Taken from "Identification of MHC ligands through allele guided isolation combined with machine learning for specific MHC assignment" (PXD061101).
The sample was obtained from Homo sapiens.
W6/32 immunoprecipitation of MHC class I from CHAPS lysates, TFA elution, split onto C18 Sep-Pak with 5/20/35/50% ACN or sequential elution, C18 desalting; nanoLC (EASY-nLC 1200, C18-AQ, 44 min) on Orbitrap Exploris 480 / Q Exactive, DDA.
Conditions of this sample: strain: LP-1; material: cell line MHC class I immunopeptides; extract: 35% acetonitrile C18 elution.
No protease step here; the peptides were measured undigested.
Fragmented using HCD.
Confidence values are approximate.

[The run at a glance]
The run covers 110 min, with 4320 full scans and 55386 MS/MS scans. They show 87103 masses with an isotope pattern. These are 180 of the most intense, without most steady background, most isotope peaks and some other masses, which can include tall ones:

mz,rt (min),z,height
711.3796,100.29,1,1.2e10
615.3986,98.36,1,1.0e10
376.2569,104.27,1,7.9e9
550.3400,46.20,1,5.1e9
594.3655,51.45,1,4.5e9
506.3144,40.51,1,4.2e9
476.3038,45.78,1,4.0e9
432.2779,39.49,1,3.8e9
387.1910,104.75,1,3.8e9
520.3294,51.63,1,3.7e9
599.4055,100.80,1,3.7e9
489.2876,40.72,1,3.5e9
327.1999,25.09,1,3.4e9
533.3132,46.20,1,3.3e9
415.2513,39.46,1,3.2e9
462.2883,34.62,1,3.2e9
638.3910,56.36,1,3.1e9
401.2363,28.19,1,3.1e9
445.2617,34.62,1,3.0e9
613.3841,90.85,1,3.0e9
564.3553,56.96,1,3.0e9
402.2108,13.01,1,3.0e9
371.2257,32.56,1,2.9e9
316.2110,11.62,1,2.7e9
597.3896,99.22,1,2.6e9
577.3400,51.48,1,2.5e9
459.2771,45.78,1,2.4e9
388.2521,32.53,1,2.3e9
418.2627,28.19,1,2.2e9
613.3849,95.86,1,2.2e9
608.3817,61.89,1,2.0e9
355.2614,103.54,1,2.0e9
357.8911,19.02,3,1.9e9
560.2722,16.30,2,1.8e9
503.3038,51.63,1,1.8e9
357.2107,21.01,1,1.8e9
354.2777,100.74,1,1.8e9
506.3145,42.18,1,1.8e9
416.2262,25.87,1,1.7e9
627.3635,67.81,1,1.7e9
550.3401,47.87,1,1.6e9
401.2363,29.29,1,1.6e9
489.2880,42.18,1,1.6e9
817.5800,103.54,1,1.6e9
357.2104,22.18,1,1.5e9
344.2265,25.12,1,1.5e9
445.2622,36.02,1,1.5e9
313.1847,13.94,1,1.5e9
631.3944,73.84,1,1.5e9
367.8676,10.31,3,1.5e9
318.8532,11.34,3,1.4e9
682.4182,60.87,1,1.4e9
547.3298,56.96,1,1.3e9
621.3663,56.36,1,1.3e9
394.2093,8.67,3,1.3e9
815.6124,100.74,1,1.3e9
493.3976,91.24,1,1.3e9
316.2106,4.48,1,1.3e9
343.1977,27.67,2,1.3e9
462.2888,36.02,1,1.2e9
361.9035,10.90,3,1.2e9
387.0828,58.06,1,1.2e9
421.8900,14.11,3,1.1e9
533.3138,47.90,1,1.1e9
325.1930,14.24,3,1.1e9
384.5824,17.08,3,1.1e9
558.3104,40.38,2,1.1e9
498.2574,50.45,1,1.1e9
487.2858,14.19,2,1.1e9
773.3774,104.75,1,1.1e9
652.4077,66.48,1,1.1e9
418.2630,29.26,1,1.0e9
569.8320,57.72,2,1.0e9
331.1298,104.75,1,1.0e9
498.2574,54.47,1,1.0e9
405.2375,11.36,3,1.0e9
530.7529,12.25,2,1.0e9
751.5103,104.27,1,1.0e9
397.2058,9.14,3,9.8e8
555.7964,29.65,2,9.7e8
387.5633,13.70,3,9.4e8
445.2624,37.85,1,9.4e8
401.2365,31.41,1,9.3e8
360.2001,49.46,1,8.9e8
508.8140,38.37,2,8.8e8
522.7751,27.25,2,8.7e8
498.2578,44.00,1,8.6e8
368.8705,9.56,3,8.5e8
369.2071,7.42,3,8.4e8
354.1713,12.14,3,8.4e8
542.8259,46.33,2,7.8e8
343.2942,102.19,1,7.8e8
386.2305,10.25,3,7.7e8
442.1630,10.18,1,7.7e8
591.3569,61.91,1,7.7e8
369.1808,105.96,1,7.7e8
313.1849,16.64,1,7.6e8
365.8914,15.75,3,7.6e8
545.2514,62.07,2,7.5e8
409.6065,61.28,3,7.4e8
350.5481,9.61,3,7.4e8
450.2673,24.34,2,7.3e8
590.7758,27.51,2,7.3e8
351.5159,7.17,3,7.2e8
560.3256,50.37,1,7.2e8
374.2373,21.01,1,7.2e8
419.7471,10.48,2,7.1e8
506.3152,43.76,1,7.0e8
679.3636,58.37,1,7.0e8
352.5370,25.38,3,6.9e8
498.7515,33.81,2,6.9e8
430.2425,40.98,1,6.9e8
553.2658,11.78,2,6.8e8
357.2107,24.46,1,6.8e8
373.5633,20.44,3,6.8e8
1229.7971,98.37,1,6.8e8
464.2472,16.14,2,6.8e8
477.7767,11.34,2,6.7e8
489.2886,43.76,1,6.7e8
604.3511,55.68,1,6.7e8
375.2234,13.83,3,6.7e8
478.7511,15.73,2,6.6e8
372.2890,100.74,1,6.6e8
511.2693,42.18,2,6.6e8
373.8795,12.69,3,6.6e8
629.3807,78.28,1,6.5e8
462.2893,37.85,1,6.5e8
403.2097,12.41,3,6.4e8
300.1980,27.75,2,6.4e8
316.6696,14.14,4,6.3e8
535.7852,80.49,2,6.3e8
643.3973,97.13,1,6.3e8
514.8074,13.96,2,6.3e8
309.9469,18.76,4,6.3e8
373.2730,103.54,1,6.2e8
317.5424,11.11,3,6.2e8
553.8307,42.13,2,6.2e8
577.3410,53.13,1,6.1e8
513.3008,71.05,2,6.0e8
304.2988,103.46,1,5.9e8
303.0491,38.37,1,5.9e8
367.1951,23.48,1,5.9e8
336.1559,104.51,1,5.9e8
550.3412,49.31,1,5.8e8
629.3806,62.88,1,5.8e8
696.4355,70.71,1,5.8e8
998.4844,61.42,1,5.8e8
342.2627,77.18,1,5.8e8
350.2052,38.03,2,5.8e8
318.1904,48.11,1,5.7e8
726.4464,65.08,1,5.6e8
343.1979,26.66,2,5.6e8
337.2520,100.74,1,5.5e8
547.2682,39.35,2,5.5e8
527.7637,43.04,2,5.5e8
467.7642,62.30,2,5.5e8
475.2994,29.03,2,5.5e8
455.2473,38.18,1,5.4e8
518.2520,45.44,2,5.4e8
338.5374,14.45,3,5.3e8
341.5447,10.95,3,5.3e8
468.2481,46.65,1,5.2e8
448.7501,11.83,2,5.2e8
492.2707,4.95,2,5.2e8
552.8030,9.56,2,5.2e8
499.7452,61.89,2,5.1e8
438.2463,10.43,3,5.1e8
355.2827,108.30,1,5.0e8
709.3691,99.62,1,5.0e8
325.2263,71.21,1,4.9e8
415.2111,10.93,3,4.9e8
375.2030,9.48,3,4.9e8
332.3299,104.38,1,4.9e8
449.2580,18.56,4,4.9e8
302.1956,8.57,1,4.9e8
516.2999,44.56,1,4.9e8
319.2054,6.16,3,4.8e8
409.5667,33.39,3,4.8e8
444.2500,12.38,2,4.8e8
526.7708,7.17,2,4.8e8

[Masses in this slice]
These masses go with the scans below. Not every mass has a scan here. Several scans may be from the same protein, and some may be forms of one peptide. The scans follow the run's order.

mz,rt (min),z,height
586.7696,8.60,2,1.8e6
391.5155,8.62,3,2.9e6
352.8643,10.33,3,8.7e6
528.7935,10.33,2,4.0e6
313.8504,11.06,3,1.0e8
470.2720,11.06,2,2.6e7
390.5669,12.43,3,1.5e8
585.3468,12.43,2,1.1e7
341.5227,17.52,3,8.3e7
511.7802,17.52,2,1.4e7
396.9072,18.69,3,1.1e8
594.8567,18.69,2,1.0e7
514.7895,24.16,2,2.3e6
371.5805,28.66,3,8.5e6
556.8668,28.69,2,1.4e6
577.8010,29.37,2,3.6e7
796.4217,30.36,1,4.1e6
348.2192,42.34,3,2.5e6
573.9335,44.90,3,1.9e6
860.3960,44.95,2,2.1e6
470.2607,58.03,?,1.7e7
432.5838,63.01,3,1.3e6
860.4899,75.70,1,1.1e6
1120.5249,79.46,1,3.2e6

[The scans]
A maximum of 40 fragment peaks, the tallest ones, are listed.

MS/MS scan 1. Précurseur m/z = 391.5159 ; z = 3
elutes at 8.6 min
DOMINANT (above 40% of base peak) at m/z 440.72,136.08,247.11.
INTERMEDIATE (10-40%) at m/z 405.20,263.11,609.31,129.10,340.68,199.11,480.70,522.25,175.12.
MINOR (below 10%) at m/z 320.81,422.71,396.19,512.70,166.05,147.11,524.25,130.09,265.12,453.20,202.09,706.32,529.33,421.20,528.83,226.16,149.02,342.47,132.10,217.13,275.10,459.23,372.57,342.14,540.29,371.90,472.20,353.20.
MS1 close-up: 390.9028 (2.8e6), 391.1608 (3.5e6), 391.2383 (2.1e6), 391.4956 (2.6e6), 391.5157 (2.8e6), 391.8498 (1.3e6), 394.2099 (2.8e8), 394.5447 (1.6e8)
Fragment annotation: 136.08 = imm Y, 175.12 = y1, 265.12 = a2, 275.10 = b2-H2O, 340.68 = y5²⁺, 396.19 = y6-H2O²⁺, 405.20 = y6²⁺, 440.72 = y7²⁺, 522.25 = y8²⁺, 524.25 = y4, 706.32 = b6
Hits:
  EYAERGYER, 99%

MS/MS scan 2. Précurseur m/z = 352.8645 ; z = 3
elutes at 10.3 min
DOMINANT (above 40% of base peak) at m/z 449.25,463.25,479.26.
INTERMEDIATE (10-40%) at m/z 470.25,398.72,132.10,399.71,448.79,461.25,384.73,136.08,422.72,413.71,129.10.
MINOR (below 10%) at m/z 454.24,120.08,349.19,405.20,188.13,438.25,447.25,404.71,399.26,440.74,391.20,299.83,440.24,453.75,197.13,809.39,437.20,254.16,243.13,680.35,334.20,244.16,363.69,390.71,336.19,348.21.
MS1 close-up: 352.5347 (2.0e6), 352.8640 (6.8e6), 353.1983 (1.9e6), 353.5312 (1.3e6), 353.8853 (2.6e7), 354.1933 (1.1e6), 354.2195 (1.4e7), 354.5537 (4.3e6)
Fragment annotation: 132.10 = y1, 197.13 = b2, 243.13 = y2-H2O, 254.16 = internal PR, 334.20 = b6²⁺, 398.72 = b7²⁺, 454.24 = b8-H2O²⁺, 463.25 = b8²⁺, 470.25 = y8-H2O²⁺, 479.26 = y8²⁺
Hits:
  VPRTRGEEL, 99%

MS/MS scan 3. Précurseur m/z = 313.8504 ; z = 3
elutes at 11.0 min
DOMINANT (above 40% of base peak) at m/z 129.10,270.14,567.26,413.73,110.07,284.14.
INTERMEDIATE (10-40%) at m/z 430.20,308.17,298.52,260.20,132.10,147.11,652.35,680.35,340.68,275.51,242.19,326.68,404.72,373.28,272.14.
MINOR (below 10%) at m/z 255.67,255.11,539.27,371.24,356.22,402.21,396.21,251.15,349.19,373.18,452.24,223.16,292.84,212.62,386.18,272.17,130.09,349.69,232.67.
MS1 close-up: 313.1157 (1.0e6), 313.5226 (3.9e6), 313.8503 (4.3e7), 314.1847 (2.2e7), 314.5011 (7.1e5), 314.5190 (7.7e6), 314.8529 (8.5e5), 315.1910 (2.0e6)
Fragment annotation: 110.07 = imm H, 132.10 = y1, 223.16 = internal HI-CO, 242.19 = y2-H2O, 251.15 = internal HI, 255.11 = b2-NH3, 255.67 = y4²⁺, 260.20 = y2, 272.14 = b2, 275.51 = y7³⁺, 284.14 = b5²⁺, 308.17 = precursor-NH3³⁺, 340.68 = b6²⁺, 373.18 = b3, 373.28 = y3, 396.21 = b7-NH3²⁺, 402.21 = a4, 404.72 = b7²⁺, 430.20 = b4, 452.24 = internal RTGH, 539.27 = a5, 567.26 = b5, 652.35 = a6, 680.35 = b6
Hits:
  DRTGHIKL, 99%

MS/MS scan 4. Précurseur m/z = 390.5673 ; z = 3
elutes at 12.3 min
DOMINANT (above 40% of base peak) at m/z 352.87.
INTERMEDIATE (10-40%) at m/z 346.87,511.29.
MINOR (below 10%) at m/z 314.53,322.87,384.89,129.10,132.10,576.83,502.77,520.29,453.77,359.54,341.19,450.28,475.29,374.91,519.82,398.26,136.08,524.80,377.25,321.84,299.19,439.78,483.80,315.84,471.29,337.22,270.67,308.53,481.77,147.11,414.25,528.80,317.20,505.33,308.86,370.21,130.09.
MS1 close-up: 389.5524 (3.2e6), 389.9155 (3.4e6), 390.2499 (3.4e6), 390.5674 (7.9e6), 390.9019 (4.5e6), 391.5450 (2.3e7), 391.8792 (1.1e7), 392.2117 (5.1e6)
Fragment annotation: 132.10 = y1, 270.67 = b4²⁺, 384.89 = precursor-NH3³⁺, 398.26 = b6²⁺, 450.28 = y7²⁺, 453.77 = b7-NH3²⁺, 511.29 = b8-NH3²⁺, 519.82 = y8-NH3²⁺
Hits:
  NRIRVRQDL, 98%

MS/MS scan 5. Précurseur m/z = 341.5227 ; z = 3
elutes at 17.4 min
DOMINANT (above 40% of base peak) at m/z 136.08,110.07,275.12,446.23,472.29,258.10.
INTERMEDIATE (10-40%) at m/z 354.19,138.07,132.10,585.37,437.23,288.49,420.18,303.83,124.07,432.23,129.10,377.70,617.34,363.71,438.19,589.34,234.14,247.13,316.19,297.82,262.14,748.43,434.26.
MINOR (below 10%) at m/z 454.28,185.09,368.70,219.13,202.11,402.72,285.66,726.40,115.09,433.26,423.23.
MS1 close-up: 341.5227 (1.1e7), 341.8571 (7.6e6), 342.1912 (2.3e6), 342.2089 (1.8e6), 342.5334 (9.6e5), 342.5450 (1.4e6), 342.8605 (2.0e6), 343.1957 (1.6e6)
Fragment annotation: 110.07 = imm H, 132.10 = y1, 136.08 = imm Y, 138.07 = b2²⁺, 185.09 = internal PS, 219.13 = y2, 247.13 = a2, 275.12 = b2, 316.19 = y3, 354.19 = b5²⁺, 402.72 = b6²⁺, 420.18 = b3-H2O, 433.26 = internal YLR, 437.23 = b7-H2O²⁺, 438.19 = b3, 446.23 = b7²⁺, 454.28 = y4-H2O, 472.29 = y4, 585.37 = y5, 748.43 = y6
Hits:
  HHYLRPSL, 99%

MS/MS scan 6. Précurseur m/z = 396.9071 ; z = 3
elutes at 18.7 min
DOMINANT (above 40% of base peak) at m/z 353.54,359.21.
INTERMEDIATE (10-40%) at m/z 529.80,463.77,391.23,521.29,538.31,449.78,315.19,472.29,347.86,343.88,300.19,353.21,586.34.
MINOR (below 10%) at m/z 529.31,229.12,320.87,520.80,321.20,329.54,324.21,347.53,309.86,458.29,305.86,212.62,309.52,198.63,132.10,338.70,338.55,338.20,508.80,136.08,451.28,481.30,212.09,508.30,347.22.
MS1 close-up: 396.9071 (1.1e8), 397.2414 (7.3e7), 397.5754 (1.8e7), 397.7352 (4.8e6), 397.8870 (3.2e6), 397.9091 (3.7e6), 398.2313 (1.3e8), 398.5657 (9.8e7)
Fragment annotation: 132.10 = y1, 212.62 = b3²⁺, 229.12 = y2-NH3, 338.70 = b5-NH3²⁺, 347.22 = b5²⁺, 391.23 = precursor-NH3³⁺, 463.77 = b7-NH3²⁺, 472.29 = b7²⁺, 520.80 = b8-NH3²⁺, 529.31 = b8²⁺
Hits:
  [Gln->pyro-Glu]-QRRLRIHNL, 98%

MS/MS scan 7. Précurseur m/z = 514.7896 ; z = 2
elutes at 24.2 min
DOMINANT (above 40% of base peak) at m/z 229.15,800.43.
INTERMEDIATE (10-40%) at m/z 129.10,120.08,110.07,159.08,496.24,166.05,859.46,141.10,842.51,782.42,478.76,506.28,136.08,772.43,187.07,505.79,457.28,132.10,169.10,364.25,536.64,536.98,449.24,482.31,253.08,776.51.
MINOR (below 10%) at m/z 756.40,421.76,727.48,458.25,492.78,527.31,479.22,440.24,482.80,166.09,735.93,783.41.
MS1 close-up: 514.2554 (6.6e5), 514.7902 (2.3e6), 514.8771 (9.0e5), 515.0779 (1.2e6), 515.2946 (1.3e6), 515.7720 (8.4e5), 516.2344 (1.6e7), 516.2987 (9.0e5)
Fragment annotation: 132.10 = y1, 159.08 = a2, 187.07 = b2, 229.15 = y2, 364.25 = y6²⁺, 421.76 = y7²⁺, 440.24 = b8-H2O²⁺, 449.24 = b8²⁺, 457.28 = y8²⁺, 505.79 = precursor-H2O²⁺, 506.28 = precursor-NH3²⁺, 727.48 = y6, 772.43 = a7, 782.42 = b7-H2O, 800.43 = b7, 842.51 = y7
Hits:
  DADKRITPL, 60%
  DADKRITPI, 40%

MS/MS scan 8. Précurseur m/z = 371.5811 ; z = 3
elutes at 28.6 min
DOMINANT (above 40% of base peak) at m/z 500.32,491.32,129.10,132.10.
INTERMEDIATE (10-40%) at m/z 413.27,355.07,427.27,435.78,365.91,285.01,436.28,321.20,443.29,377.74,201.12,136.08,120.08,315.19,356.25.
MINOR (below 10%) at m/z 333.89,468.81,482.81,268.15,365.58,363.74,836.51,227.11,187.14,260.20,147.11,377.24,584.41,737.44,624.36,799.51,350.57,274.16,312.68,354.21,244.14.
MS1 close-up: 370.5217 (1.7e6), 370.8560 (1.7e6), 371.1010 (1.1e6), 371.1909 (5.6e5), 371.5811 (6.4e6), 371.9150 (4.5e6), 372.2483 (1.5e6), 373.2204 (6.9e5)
Fragment annotation: 132.10 = y1, 227.11 = b2-NH3, 244.14 = b2, 260.20 = y2, 312.68 = b5-NH3²⁺, 321.20 = b5²⁺, 365.58 = precursor-H2O³⁺, 365.91 = precursor-NH3³⁺, 377.74 = b6²⁺, 427.27 = b7²⁺, 482.81 = b8-NH3²⁺, 491.32 = b8²⁺, 624.36 = b5-NH3, 737.44 = b6-NH3, 836.51 = b7-NH3
Hits:
  SRLQRLVKL, 99%

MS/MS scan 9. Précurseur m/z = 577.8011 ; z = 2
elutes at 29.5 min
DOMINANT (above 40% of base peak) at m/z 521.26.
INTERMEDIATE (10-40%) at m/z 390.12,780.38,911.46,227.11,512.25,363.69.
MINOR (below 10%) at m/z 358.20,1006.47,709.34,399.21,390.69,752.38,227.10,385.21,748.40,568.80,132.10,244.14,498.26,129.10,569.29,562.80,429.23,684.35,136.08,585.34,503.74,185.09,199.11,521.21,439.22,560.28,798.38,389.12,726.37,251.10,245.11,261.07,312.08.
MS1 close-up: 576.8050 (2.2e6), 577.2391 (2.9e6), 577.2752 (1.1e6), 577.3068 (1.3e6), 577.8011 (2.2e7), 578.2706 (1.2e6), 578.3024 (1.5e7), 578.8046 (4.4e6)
Fragment annotation: 132.10 = y1, 136.08 = imm Y, 199.11 = internal PE-CO, 227.10 = internal PE, 227.11 = b2-NH3, 244.14 = b2, 358.20 = y3, 363.69 = b5²⁺, 390.69 = b6-NH3²⁺, 399.21 = b6²⁺, 429.23 = y4, 439.22 = b7-NH3²⁺, 503.74 = b8-NH3²⁺, 512.25 = b8²⁺, 568.80 = precursor-H2O²⁺, 569.29 = precursor-NH3²⁺, 585.34 = y5, 709.34 = b5-NH3, 726.37 = b5, 748.40 = y6, 780.38 = b6-NH3, 911.46 = y7, 1006.47 = b8-NH3
Hits:
  SRYYRAPEI, 50%
  SRYYRAPEL, 50%

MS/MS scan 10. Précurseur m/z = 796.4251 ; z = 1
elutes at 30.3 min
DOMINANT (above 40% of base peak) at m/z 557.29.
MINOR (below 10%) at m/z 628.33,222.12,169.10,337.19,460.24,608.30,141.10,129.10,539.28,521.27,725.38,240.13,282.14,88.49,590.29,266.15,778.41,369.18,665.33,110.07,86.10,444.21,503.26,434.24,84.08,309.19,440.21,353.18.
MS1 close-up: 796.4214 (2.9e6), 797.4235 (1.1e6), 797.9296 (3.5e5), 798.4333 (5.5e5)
Fragment annotation: 86.10 = imm L/I, 141.10 = a2, 169.10 = b2, 240.13 = b3, 266.15 = internal PAP, 282.14 = internal PPS, 309.19 = a4, 337.19 = b4, 353.18 = internal APPS, 369.18 = internal PPSS, 434.24 = b5, 460.24 = y5, 503.26 = b6-H2O, 521.27 = b6, 539.28 = y6-H2O, 557.29 = y6, 590.29 = b7-H2O, 608.30 = b7, 628.33 = y7, 665.33 = b8, 725.38 = y8, 778.41 = precursor-H2O
Hits:
  APAPPSSGL, 90%

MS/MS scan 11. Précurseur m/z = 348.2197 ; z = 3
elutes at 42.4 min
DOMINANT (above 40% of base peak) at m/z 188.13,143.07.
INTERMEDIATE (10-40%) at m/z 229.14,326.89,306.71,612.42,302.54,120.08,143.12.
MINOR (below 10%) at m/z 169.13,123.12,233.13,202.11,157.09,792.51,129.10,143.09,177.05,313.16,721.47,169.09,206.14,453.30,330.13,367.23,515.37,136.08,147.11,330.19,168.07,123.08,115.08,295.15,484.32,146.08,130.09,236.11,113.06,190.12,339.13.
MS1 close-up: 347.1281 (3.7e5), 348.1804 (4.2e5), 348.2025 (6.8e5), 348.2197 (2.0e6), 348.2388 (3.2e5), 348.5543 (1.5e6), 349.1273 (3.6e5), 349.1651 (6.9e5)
Fragment annotation: 129.10 = y1-H2O, 130.09 = y1-NH3, 147.11 = y1, 233.13 = a2, 306.71 = y5²⁺, 326.89 = precursor-CH4SO³⁺, 367.23 = b4-CH4SO, 515.37 = y4, 612.42 = y5
Hits:
  M[Oxidation]LAVPVRLK, 75%

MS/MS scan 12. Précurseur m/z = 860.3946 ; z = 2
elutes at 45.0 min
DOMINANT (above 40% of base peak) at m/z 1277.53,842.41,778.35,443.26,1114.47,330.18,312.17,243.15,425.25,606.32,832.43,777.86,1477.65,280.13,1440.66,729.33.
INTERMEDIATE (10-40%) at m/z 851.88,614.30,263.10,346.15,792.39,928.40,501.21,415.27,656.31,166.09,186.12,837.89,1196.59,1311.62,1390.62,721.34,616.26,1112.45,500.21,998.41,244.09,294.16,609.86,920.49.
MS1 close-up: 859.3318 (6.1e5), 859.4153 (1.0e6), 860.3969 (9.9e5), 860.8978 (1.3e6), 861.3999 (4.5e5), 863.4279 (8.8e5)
Fragment annotation: 166.09 = y1, 186.12 = internal GK, 243.15 = b3, 244.09 = internal EN, 263.10 = y2-NH3, 280.13 = y2, 312.17 = b4-H2O, 330.18 = b4, 415.27 = a5, 425.25 = b5-H2O, 443.26 = b5, 606.32 = b6, 656.31 = b12²⁺, 777.86 = b14²⁺, 778.35 = b14²⁺+i, 792.39 = b8, 851.88 = precursor-NH3²⁺, 920.49 = b9, 928.40 = y7, 1114.47 = y9, 1196.59 = b11, 1277.53 = y10, 1311.62 = b12, 1390.62 = y11, 1440.66 = b13, 1477.65 = y12
Hits:
  GGKSIYGEKFEDENF, 99%

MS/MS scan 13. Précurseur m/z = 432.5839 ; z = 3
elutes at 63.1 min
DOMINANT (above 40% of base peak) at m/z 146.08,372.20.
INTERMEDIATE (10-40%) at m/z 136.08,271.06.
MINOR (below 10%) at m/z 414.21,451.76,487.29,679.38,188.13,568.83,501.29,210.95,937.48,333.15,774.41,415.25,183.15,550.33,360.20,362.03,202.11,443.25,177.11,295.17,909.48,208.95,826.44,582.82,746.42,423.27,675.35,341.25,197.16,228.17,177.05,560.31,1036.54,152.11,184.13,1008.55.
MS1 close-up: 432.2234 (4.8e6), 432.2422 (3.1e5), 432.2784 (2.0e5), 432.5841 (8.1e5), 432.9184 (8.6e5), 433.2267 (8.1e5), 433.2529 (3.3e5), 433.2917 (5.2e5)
Fragment annotation: 136.08 = imm Y, 228.17 = b2, 295.17 = y2, 341.25 = b3, 443.25 = b7-NH3²⁺, 451.76 = b7²⁺, 501.29 = b8²⁺, 550.33 = y4, 582.82 = b9²⁺, 679.38 = y5, 826.44 = y6, 937.48 = y7-H2O
Hits:
  KVLEFERVYL, 99%

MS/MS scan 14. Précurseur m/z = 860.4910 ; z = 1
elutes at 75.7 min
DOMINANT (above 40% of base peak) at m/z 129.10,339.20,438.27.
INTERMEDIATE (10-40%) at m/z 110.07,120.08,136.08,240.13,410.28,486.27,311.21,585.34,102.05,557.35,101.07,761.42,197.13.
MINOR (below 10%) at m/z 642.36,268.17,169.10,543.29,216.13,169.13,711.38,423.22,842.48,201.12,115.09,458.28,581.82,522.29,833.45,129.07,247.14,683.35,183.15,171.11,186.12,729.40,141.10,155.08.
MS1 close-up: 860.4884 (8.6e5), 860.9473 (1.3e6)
Fragment annotation: 120.08 = imm F, 141.10 = internal PA-CO, 169.10 = internal PA, 169.13 = a2, 171.11 = internal AV, 197.13 = b2, 201.12 = y2-H2O, 240.13 = internal PAA, 247.14 = internal VF, 268.17 = b3, 311.21 = a4, 339.20 = b4, 410.28 = a5, 423.22 = y4, 438.27 = b5, 486.27 = internal PAAVF, 522.29 = y5, 543.29 = internal PAAVFG, 557.35 = a6, 585.34 = b6, 642.36 = b7, 711.38 = b8-H2O, 729.40 = b8, 761.42 = y8, 842.48 = precursor-H2O
Hits:
  VPAAVFGSL, 99%

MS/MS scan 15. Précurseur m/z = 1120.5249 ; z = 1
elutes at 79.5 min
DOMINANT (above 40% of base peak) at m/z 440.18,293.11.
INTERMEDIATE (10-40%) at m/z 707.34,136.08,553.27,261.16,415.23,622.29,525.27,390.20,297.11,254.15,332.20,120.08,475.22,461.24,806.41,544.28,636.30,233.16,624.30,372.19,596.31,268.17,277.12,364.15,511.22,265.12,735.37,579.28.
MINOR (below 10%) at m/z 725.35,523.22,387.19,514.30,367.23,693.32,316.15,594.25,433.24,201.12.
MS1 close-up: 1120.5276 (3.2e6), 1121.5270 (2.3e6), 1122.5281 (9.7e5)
Fragment annotation: 120.08 = imm F, 136.08 = imm Y, 201.12 = internal TV, 233.16 = internal FL-CO, 261.16 = internal FL, 265.12 = a2, 277.12 = internal EF, 293.11 = b2, 297.11 = y2, 316.15 = internal TVD, 332.20 = internal FLA, 372.19 = internal EFL-H2O, 387.19 = internal ATVD, 390.20 = internal EFL, 433.24 = internal FLAT, 440.18 = b3, 461.24 = internal EFLA, 525.27 = a4, 553.27 = b4, 596.31 = a5, 624.30 = b5, 707.34 = b6-H2O, 725.35 = b6, 806.41 = b7-H2O
Hits:
  YEFLATVDY, 99%

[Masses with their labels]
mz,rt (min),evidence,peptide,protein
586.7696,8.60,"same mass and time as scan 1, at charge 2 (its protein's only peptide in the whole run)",EYAERGYER,FIP1L1 (rests on one peptide)
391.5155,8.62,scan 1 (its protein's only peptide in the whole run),EYAERGYER,FIP1L1 (rests on one peptide)
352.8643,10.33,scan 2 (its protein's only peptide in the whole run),VPRTRGEEL,SNAP47 (rests on one peptide)
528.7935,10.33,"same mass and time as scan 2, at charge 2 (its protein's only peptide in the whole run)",VPRTRGEEL,SNAP47 (rests on one peptide)
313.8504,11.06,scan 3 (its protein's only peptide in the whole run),DRTGHIKL,CIT (rests on one peptide)
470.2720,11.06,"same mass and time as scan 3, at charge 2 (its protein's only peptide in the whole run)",DRTGHIKL,CIT (rests on one peptide)
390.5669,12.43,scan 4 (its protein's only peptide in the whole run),NRIRVRQDL,NACC1 (rests on one peptide)
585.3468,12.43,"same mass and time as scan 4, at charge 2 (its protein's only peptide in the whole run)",NRIRVRQDL,NACC1 (rests on one peptide)
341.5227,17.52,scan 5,HHYLRPSL,XRCC6
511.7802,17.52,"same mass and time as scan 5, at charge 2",HHYLRPSL,XRCC6
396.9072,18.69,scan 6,[Gln->pyro-Glu]-QRRLRIHNL,SEC24C (or a close relative)
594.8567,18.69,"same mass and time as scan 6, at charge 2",[Gln->pyro-Glu]-QRRLRIHNL,SEC24C (or a close relative)
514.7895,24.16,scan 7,DADKRITPL (I or L uncertain),HIPK1 (or a close relative)
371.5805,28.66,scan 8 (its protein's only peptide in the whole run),SRLQRLVKL,INO80D (rests on one peptide)
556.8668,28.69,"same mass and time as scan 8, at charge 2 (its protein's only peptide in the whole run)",SRLQRLVKL,INO80D (rests on one peptide)
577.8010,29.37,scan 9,SRYYRAPEI (I or L uncertain),HIPK1 (or a close relative)
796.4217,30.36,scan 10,APAPPSSGL,SEC24C
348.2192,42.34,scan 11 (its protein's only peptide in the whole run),M[Oxidation]LAVPVRLK (uncertain),"ZNF436-AS1, if the peptide is right (rests on one peptide)"
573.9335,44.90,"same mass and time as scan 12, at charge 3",GGKSIYGEKFEDENF,PPIA
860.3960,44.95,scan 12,GGKSIYGEKFEDENF,PPIA
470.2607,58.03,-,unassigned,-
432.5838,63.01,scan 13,KVLEFERVYL,PPWD1
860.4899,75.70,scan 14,VPAAVFGSL,XAB2
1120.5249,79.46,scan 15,YEFLATVDY,SEC24C

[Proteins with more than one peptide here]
- Scans 6, 10 and 15: 3 peptides of Protein transport protein Sec24C (SEC24C, P53992). These scans cover residues 150-158, 484-492 and 819-827 of its 1094 residues. 1 of the peptides could also come from a close relative.
- Scans 7 and 9: 2 peptides of Homeodomain-interacting protein kinase 1 (HIPK1, Q86Z02). These scans cover residues 355-363 and 502-510 of its 1210 residues. Each could also come from a close relative.